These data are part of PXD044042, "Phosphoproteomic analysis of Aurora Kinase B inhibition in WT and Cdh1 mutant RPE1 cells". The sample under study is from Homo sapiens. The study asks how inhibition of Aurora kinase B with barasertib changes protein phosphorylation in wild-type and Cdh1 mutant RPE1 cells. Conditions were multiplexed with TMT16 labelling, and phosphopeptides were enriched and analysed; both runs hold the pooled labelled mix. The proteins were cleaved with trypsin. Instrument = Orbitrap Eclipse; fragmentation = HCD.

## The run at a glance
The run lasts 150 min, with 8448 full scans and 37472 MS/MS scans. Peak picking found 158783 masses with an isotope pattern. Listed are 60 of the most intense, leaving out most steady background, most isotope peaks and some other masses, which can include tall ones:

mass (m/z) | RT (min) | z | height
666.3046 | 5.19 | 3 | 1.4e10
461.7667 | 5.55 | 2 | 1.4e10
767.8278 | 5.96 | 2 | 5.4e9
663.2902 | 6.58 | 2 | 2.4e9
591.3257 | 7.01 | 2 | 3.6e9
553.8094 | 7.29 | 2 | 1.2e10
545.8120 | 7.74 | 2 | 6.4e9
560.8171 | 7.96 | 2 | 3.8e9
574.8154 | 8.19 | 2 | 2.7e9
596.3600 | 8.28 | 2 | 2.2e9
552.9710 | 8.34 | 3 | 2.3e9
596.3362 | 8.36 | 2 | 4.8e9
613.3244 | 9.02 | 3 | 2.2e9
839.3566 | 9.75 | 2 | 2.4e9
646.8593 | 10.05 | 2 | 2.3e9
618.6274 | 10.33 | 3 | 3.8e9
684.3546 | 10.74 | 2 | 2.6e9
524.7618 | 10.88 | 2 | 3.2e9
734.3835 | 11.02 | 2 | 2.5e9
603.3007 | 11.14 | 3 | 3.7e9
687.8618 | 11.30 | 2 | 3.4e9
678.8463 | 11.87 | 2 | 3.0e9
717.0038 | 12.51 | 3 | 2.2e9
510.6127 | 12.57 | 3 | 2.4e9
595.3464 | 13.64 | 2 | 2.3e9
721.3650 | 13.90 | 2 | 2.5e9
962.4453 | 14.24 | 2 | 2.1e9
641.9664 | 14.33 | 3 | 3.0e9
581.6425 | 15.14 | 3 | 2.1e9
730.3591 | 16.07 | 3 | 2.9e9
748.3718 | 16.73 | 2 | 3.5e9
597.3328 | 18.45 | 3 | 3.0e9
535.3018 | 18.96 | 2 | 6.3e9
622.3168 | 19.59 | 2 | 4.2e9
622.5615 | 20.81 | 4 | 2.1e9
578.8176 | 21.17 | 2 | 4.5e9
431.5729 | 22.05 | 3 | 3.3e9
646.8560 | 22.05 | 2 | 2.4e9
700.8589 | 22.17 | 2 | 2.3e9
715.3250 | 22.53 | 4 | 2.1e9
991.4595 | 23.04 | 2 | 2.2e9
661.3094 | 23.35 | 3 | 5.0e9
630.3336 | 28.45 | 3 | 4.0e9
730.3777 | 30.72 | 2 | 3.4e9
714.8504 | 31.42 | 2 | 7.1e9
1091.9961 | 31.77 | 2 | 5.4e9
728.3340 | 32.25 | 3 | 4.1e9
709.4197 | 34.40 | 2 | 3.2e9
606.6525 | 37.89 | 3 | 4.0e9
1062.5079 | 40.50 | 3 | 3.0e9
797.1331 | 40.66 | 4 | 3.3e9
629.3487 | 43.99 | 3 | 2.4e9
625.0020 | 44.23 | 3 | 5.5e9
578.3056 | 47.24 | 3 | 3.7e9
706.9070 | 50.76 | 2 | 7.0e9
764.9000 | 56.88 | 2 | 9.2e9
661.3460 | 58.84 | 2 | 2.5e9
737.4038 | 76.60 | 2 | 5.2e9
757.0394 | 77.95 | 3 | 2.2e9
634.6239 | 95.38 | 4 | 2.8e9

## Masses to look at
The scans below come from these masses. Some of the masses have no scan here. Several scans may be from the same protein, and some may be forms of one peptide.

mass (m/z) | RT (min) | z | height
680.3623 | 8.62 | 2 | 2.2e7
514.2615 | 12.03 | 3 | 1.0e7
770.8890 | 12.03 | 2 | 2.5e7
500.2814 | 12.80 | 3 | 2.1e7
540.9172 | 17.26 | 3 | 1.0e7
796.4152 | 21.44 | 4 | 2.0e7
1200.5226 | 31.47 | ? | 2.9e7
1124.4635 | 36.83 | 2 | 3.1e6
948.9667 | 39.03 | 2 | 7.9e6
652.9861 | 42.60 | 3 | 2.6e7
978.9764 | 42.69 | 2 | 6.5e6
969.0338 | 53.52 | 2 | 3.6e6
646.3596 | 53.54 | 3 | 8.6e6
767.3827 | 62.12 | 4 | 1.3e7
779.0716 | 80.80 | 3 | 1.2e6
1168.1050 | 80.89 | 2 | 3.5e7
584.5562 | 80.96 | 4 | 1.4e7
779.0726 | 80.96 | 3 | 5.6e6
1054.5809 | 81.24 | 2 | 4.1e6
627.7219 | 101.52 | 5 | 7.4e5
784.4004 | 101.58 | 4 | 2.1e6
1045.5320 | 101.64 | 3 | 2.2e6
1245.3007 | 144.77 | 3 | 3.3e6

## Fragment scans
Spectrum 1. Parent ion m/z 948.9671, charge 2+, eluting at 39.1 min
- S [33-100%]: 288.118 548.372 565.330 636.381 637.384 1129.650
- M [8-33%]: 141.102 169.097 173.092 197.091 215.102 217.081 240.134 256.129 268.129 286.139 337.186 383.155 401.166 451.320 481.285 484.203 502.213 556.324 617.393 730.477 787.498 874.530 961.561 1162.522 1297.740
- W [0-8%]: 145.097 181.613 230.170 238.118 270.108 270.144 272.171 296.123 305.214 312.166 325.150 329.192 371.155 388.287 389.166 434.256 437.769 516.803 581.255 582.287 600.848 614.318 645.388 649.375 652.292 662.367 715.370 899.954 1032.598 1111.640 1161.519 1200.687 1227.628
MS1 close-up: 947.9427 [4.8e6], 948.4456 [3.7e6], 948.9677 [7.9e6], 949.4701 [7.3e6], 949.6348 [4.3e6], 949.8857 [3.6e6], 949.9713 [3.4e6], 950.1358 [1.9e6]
Labelled peaks:
y1 +K[+304.2071]: 451.32
y2 +P: 548.37
y3 +S[+79.9663]: 715.37
y9: 1227.63
y9++: 614.32
b2 +[+42.0106]-AT: 215.10
b3 +A: 286.14
b4 +D: 401.17
b5 +T: 502.21
y3-H3PO4: 617.39
y4-H3PO4: 730.48
y5-H3PO4: 787.50
y6-H3PO4: 874.53
y7-H3PO4: 961.56
y8-H3PO4: 1032.60
y8-H3PO4++: 516.80
y9-H3PO4: 1129.65
y9-H3PO4++: 565.33
y10-H3PO4: 1200.69
y10-H3PO4++: 600.85
y11-H3PO4: 1297.74
y11-H3PO4++: 649.38
b2-H2O: 197.09
b3-H2O: 268.13
b4-H2O: 383.16
b5-H2O: 484.20
b6-H2O: 581.26
b7-H2O: 652.29
internal PA-CO: 141.10
internal TA-CO: 145.10
internal PA: 169.10
internal TA: 173.09
internal DT: 217.08
internal PAS-H2O: 238.12
internal APA: 240.13
internal PAS: 256.13
internal TAD-H2O: 270.11
internal TPA: 270.14
internal TAD: 288.12
internal PAPA: 337.19
internal TADT: 389.17
whole tag: 305.21
Peptide call: [+42.0106]-ATADTPAPASSGLS[+79.9663]PK[+304.2071] [0.99]
Source protein: Zinc finger C3H1 domain-containing protein (ZFC3H1, O60293)

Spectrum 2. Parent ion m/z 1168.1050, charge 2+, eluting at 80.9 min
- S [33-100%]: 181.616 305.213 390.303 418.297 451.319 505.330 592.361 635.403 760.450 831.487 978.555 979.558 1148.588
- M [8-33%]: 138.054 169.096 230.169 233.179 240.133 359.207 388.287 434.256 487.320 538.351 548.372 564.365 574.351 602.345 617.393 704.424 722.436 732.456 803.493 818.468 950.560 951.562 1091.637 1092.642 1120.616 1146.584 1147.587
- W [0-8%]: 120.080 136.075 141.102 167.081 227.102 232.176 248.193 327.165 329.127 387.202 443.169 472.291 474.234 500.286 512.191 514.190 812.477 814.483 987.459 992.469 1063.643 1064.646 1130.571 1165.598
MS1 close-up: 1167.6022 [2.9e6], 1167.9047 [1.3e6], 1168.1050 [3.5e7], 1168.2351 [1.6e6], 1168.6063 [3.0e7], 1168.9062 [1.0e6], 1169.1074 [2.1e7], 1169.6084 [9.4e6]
Labelled peaks:
y1 +K[+304.2071]: 451.32
y2 +S: 538.35
y3 +P: 635.40
b1 +[+304.2071]-L: 418.30
b2 +S: 505.33
b3 +S: 592.36
b5 +PA: 760.45
b6 +A: 831.49
b7 +F: 978.56
b8 +L: 1091.64
y3-H2O: 617.39
y4-H3PO4: 704.42
y5-H3PO4: 818.47
y8-H3PO4: 1146.58
b2-H2O: 487.32
b3-H2O: 574.35
a1: 390.30
a3: 564.37
a5: 732.46
a6: 803.49
a7: 950.56
a8: 1063.64
internal PA-CO: 141.10
internal PA: 169.10
internal PAA: 240.13
internal SPAA: 327.17
internal PAC[+57.0215]: 329.13
internal PAAF: 387.20
internal PAC[+57.0215]N: 443.17
internal PAAFL: 500.29
imm(F): 120.08
whole tag: 305.21
a7 13C: 951.56
Peptide call: [+304.2071]-LSSPAAFLPAC[+57.0215]NS[+79.9663]PSK[+304.2071] [0.99]
Source protein: C2 domain-containing protein 5 (C2CD5, Q86YS7)

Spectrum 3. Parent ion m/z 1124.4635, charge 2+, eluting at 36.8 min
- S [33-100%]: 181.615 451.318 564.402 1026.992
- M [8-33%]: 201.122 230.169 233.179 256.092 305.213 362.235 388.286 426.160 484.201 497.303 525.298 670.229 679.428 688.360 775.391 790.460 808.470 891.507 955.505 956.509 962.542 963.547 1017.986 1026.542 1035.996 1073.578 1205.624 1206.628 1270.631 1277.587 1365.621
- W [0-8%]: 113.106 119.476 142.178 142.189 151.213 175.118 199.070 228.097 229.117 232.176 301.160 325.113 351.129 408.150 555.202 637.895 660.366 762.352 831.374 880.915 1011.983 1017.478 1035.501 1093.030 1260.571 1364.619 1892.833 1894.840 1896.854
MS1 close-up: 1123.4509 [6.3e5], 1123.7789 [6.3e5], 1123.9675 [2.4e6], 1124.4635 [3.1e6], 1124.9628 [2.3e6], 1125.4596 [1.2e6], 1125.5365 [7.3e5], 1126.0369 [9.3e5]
Labelled peaks: -
Peptide call: unidentified

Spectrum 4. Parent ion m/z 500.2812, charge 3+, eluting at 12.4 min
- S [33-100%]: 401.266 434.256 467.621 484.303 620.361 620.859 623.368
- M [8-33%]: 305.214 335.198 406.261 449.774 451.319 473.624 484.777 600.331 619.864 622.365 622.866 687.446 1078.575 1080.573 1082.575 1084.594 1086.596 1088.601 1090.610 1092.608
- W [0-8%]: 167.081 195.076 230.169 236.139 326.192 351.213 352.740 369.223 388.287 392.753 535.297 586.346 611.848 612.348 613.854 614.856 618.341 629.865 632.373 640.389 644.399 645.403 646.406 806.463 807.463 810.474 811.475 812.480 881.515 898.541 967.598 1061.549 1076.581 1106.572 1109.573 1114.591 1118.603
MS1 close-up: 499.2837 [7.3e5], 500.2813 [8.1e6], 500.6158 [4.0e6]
Labelled peaks:
y1 +K[+304.2071]: 451.32
y3++ +PR: 352.74
y4++ +P: 401.27
b1 +[+304.2071]-E: 434.26
y3-NH3: 687.45
y4-NH3++: 392.75
y6-H3PO4: 967.60
y6-H3PO4++: 484.30
b3-H3PO4: 600.33
a1: 406.26
p-H3PO4+++: 467.62
internal PPR: 351.21
whole tag: 305.21
Peptide call: [+304.2071]-EPS[+79.9663]PPRK[+304.2071] [0.98]
Source protein: Zinc finger C3H1 domain-containing protein (ZFC3H1, O60293)

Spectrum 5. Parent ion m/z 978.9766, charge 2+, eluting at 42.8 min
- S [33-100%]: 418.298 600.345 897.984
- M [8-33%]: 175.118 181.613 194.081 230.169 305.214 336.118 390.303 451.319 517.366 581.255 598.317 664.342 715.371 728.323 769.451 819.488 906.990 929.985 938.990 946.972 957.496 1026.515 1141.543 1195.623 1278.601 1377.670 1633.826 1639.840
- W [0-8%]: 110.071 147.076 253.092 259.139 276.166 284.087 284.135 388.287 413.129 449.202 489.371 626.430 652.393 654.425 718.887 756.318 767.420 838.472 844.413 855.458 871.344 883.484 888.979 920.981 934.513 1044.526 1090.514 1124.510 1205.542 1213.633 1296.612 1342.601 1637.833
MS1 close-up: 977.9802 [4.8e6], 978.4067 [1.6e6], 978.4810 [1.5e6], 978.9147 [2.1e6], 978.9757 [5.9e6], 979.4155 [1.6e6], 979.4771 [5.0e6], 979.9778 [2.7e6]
Labelled peaks:
y1 +R: 175.12
y2 +T: 276.17
y5 +LQM[+15.9949]: 664.34
b1 +[+304.2071]-L: 418.30
b2 +V: 517.37
b3 +H: 654.43
b4 +D: 769.45
y2-NH3: 259.14
y5-CH4SO: 600.35
y6-CH4SO: 715.37
y7-CH4SO: 844.41
y8-CH4SO: 957.50
y9-H3PO4: 1090.51
y10-H3PO4: 1205.54
y11-H3PO4: 1342.60
b5-H3PO4: 838.47
b8-H3PO4: 1195.62
b8-H3PO4++: 598.32
b10-H3PO4++: 718.89
a1: 390.30
a2: 489.37
a3: 626.43
p-H3PO4++: 929.99
p-CH4SO++: 946.97
imm(H): 110.07
whole tag: 305.21
Peptide call: [+304.2071]-LVHDS[+79.9663]LEDLQM[+15.9949]TR [0.99]
Source protein: Polyamine-transporting ATPase 13A3 (ATP13A3, Q9H7F0)

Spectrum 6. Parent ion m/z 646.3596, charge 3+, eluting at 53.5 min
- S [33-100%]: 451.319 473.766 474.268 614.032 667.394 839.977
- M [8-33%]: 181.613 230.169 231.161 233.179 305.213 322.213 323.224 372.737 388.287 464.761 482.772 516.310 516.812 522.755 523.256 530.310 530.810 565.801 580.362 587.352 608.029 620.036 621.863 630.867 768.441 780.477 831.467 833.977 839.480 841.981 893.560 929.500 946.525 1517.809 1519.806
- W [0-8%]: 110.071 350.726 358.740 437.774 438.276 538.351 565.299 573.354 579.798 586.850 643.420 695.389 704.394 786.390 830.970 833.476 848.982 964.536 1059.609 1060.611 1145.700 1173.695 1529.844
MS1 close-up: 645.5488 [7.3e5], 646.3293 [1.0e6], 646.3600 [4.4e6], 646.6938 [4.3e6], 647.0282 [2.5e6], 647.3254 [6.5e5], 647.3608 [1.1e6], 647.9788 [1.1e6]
Labelled peaks:
y1 +K[+304.2071]: 451.32
y2 +E: 580.36
y3 +S: 667.39
y4 +L: 780.48
y5 +I: 893.56
b1++ +[+304.2071]-R: 231.16
b6++: 522.76
y5-H2O++: 438.28
b3-H3PO4: 643.42
b3-H3PO4++: 322.21
b4-H3PO4++: 372.74
b6-H3PO4: 946.53
b6-H3PO4++: 473.77
b7-H3PO4: 1059.61
b7-H3PO4++: 530.31
b8-H3PO4++: 586.85
whole tag: 305.21
b6-H3PO4++ 13C: 474.27
b6++ 13C: 523.26
b7-H3PO4++ 13C: 530.81
b7-H3PO4 13C: 1060.61
Peptide call: [+304.2071]-RIS[+79.9663]TSDILSEK[+304.2071] [0.98]
Source protein: Zinc finger C3H1 domain-containing protein (ZFC3H1, O60293)

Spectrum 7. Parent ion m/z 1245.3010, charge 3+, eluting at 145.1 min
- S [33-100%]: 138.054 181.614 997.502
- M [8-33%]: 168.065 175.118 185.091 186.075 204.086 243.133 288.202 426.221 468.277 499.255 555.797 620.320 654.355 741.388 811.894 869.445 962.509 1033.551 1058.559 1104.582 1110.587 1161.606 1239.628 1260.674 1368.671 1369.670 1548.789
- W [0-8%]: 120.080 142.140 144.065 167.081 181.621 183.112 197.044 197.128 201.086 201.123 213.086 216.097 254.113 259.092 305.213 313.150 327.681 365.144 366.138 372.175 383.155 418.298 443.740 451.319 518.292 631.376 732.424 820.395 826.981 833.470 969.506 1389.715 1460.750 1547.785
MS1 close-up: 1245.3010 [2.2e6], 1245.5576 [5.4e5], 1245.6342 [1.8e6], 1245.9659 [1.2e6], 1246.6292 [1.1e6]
Labelled peaks: -
Peptide call: no confident match
A peptide near this m/z would explain some peaks: [+304.2071]-YWSQQIEESTTVVTTQSAEVGAAETTLTELR (3+), giving y1 175.12, y2 288.20, y4 518.29, y5 631.38, b2 654.36, y6 732.42, b3 741.39, y7 833.47, b4 869.45, y8 962.51, b5 997.50, y9 1033.55, b6 1110.59, y11 1161.61, b7 1239.63, y12 1260.67, b8 1368.67, y13 1389.72, y14 1460.75, y15 1547.79

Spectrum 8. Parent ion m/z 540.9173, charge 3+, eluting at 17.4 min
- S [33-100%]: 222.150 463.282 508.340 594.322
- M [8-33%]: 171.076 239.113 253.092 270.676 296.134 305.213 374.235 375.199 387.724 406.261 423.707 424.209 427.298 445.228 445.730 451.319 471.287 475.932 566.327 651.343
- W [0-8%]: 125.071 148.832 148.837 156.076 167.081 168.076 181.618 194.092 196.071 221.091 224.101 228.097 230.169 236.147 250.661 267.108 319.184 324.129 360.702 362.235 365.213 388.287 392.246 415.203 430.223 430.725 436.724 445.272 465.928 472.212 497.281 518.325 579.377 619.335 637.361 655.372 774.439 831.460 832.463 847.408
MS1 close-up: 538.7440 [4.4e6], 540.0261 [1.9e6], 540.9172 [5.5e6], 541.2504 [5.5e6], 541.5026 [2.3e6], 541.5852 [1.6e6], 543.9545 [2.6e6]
Labelled peaks:
y1 +K[+304.2071]: 451.32
y2 +G: 508.34
y3 +A: 579.38
b1 +[+304.2071]-T: 406.26
b2 +G: 463.28
b3 +M: 594.32
b4 +G: 651.34
b2-H2O: 445.27
a3: 566.33
whole tag: 305.21
Peptide call: [+304.2071]-TGMGS[+79.9663]GS[+79.9663]AGK[+304.2071] [0.99]
Source protein: C2 domain-containing protein 5 (C2CD5, Q86YS7)

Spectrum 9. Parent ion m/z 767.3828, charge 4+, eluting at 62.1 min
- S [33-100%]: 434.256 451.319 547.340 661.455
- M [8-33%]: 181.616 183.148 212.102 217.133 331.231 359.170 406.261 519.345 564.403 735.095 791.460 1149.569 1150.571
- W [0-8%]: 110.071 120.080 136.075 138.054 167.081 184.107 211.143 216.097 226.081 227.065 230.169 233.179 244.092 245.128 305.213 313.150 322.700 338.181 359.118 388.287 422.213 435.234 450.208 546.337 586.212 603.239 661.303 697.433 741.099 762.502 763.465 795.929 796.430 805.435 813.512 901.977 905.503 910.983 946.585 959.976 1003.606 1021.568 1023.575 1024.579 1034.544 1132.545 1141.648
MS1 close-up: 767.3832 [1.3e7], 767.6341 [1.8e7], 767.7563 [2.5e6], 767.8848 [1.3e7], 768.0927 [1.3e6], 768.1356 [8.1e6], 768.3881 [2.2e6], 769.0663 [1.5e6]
Labelled peaks:
y1 +K[+304.2071]: 451.32
y2 +L: 564.40
y3 +P: 661.46
y3++: 331.23
y4 +T: 762.50
y6 +PS: 946.59
y7 +G: 1003.61
b1 +[+304.2071]-E: 434.26
b2 +I: 547.34
b4 +PF: 791.46
b5 +N: 905.50
b6 +E: 1034.54
b7 +D: 1149.57
b7-NH3: 1132.55
a1: 406.26
a2: 519.35
a4: 763.47
internal IP-CO: 183.15
internal PN-CO: 184.11
internal IP: 211.14
internal PN: 212.10
internal NT: 216.10
internal PF-CO: 217.13
internal NE-H2O: 226.08
internal NE: 244.09
internal PF: 245.13
internal PNT: 313.15
internal NED: 359.12
internal PFN: 359.17
internal PNTH: 450.21
internal PFNED: 603.24
internal PNPNTH: 661.30
imm(H): 110.07
imm(F): 120.08
whole tag: 305.21
b7 13C: 1150.57
Peptide call: [+304.2071]-EIPFNEDPNPNTHS[+79.9663]SGPSTPLK[+304.2071] [0.40] or [+304.2071]-EIPFNEDPNPNTHSS[+79.9663]GPSTPLK[+304.2071] [0.30] or [+304.2071]-EIPFNEDPNPNT[+79.9663]HSSGPSTPLK[+304.2071] [0.25]
The doubt is over which residue is modified.
Source protein: C2 domain-containing protein 5 (C2CD5, Q86YS7)

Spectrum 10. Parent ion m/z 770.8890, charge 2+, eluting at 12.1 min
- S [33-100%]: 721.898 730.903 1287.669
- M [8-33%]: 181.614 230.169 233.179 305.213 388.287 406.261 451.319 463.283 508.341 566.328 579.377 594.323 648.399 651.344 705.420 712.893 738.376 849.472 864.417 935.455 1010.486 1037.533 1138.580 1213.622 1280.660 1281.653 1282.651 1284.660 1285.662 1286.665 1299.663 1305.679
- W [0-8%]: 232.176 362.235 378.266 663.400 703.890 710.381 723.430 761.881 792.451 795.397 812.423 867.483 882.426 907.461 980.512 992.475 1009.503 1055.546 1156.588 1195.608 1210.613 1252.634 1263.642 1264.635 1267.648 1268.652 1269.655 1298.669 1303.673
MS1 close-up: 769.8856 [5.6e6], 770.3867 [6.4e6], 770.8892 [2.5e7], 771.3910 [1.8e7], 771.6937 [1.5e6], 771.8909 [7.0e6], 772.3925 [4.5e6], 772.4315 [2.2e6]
Relative to scan 8, the neutral mass is about 79.97 Da lighter. The peaks in common include scan 8's b1, b2, b3, b4, y1, y2 and y3.
Labelled peaks:
y1 +K[+304.2071]: 451.32
y2 +G: 508.34
y3 +A: 579.38
b1 +[+304.2071]-T: 406.26
b2 +G: 463.28
b3 +M: 594.32
b4 +G: 651.34
b5 +S: 738.38
b6 +G: 795.40
y4-H3PO4: 648.40
y5-H3PO4: 705.42
y6-H3PO4: 792.45
y7-H3PO4: 849.47
y8-H3PO4: 980.51
y9-H3PO4: 1037.53
b7-H3PO4: 864.42
b8-H3PO4: 935.46
b9-H3PO4: 992.48
a1: 378.27
a3: 566.33
a5: 710.38
p-H3PO4++: 721.90
p-H2O++: 761.88
whole tag: 305.21
Peptide call: [+304.2071]-TGMGSGS[+79.9663]AGK[+304.2071] [0.99]
Source protein: C2 domain-containing protein 5 (C2CD5, Q86YS7)

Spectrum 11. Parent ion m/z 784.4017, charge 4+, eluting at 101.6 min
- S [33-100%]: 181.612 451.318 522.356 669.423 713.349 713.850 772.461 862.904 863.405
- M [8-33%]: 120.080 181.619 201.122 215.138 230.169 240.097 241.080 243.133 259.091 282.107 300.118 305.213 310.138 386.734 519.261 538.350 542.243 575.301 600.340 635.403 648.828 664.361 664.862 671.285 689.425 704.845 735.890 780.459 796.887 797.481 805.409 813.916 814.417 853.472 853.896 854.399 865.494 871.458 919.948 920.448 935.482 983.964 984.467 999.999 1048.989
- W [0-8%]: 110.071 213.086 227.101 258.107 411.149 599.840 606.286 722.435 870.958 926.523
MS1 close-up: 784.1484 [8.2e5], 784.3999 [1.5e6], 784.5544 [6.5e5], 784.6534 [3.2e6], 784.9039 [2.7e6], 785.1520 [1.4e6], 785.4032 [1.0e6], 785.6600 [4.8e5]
Labelled peaks:
y1 +K[+304.2071]: 451.32
y2 +A: 522.36
y3 +F: 669.42
y4 +Q: 797.48
y5 +E: 926.52
b3 +[+304.2071]-RID: 689.43
b8++: 648.83
b9++ +E: 713.35
b12++ +PSD: 862.90
b14++ +LE: 983.96
y4-NH3: 780.46
b4-H3PO4: 772.46
b4-H3PO4++: 386.73
b7-H2O++: 575.30
b8-H3PO4++: 599.84
b9-H3PO4++: 664.36
b12-H3PO4++: 813.92
b12-H2O++: 853.90
b12-NH3++: 854.40
internal SL: 201.12
internal LE-CO: 215.14
internal EP: 227.10
internal EQ-H2O: 240.10
internal EE-H2O: 241.08
internal LE: 243.13
internal EQ: 258.11
internal EE: 259.09
internal PSD-H2O: 282.11
internal PSD: 300.12
internal PSDLE: 542.24
internal PSDLEE: 671.29
imm(F): 120.08
whole tag: 305.21
b8-H3PO4++ 13C: 600.34
b9-H3PO4++ 13C: 664.86
b9++ 13C: 713.85
b12-H3PO4++ 13C: 814.42
b12++ 13C: 863.41
b14++ 13C: 984.47
Peptide call: [+304.2071]-RIDT[+79.9663]PSLEEPSDLEELEQFAK[+304.2071] [0.98]
Source protein: POU domain, class 2, transcription factor 1 (POU2F1, P14859)

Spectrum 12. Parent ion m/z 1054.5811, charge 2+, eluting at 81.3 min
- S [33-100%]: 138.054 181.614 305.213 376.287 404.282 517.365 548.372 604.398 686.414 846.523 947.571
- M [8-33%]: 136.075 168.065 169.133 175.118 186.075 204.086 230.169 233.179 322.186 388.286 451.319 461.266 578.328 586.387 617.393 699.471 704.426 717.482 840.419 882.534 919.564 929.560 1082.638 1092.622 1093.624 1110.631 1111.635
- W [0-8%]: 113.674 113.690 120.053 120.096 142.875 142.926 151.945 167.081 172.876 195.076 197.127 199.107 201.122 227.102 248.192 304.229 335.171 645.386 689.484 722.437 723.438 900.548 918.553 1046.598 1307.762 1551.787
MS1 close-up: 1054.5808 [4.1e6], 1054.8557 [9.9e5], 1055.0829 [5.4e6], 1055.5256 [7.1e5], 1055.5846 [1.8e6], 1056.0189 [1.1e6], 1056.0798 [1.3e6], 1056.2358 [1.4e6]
Labelled peaks:
y1 +K[+304.2071]: 451.32
y2 +P: 548.37
b1 +[+304.2071]-V: 404.28
b2 +L: 517.37
b3 +S: 604.40
b4 +L: 717.48
b5 +E: 846.52
b6 +T: 947.57
b7 +Y: 1110.63
y3-H3PO4: 617.39
y4-H3PO4: 704.43
y6-H3PO4: 900.55
b3-H2O: 586.39
b4-H2O: 699.47
b6-H2O: 929.56
b7-H2O: 1092.62
a1: 376.29
a4: 689.48
a7: 1082.64
internal PV-CO: 169.13
internal PV: 197.13
internal LS: 201.12
imm(Y): 136.08
whole tag: 305.21
b7 13C: 1111.64
Peptide call: [+304.2071]-VLSLETYPVSS[+79.9663]PK[+304.2071] [0.90] or [+304.2071]-VLSLETYPVS[+79.9663]SPK[+304.2071] [0.05]
The doubt is over which residue is modified.
Source protein: Polyamine-transporting ATPase 13A3 (ATP13A3, Q9H7F0)

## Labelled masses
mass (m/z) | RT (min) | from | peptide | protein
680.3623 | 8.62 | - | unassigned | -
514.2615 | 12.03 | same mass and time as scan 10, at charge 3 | [+304.2071]-TGMGSGS[+79.9663]AGK[+304.2071] | C2CD5
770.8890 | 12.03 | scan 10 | [+304.2071]-TGMGSGS[+79.9663]AGK[+304.2071] | C2CD5
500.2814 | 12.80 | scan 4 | [+304.2071]-EPS[+79.9663]PPRK[+304.2071] | ZFC3H1
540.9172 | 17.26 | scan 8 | [+304.2071]-TGMGS[+79.9663]GS[+79.9663]AGK[+304.2071] | C2CD5
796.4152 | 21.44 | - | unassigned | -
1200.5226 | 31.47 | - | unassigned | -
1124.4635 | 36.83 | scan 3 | unassigned | -
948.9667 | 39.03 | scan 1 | [+42.0106]-ATADTPAPASSGLS[+79.9663]PK[+304.2071] | ZFC3H1
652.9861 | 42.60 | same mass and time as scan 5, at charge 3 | [+304.2071]-LVHDS[+79.9663]LEDLQM[+15.9949]TR | ATP13A3
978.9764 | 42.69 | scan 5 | [+304.2071]-LVHDS[+79.9663]LEDLQM[+15.9949]TR | ATP13A3
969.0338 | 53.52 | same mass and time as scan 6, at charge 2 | [+304.2071]-RIS[+79.9663]TSDILSEK[+304.2071] | ZFC3H1
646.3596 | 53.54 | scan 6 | [+304.2071]-RIS[+79.9663]TSDILSEK[+304.2071] | ZFC3H1
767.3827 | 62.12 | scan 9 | [+304.2071]-EIPFNEDPNPNTHS[+79.9663]SGPSTPLK[+304.2071] (site uncertain) | C2CD5
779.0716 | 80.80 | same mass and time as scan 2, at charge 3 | [+304.2071]-LSSPAAFLPAC[+57.0215]NS[+79.9663]PSK[+304.2071] | C2CD5
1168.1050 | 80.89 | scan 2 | [+304.2071]-LSSPAAFLPAC[+57.0215]NS[+79.9663]PSK[+304.2071] | C2CD5
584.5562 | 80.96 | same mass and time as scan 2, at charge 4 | [+304.2071]-LSSPAAFLPAC[+57.0215]NS[+79.9663]PSK[+304.2071] | C2CD5
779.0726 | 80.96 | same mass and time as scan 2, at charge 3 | [+304.2071]-LSSPAAFLPAC[+57.0215]NS[+79.9663]PSK[+304.2071] | C2CD5
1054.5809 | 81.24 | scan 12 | [+304.2071]-VLSLETYPVSS[+79.9663]PK[+304.2071] (site uncertain) | ATP13A3
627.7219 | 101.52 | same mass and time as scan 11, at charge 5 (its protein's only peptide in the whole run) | [+304.2071]-RIDT[+79.9663]PSLEEPSDLEELEQFAK[+304.2071] | POU2F1 (rests on one peptide)
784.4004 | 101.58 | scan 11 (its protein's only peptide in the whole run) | [+304.2071]-RIDT[+79.9663]PSLEEPSDLEELEQFAK[+304.2071] | POU2F1 (rests on one peptide)
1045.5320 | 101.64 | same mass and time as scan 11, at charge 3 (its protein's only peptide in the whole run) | [+304.2071]-RIDT[+79.9663]PSLEEPSDLEELEQFAK[+304.2071] | POU2F1 (rests on one peptide)
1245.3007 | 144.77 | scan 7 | unassigned | -

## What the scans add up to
- Scans 1, 4 and 6: 3 peptides of Zinc finger C3H1 domain-containing protein (ZFC3H1, O60293). These scans cover residues 2-17, 192-198 and 350-360 of its 1989 residues.
- Scans 2, 8, 9 and 10: 3 peptides of C2 domain-containing protein 5 (C2CD5, Q86YS7). These scans cover residues 248-263, 267-288 and 317-326 of its 1000 residues.
- Scans 5 and 12: 2 peptides of Polyamine-transporting ATPase 13A3 (ATP13A3, Q9H7F0). These scans cover residues 88-100 and 813-825 of its 1226 residues.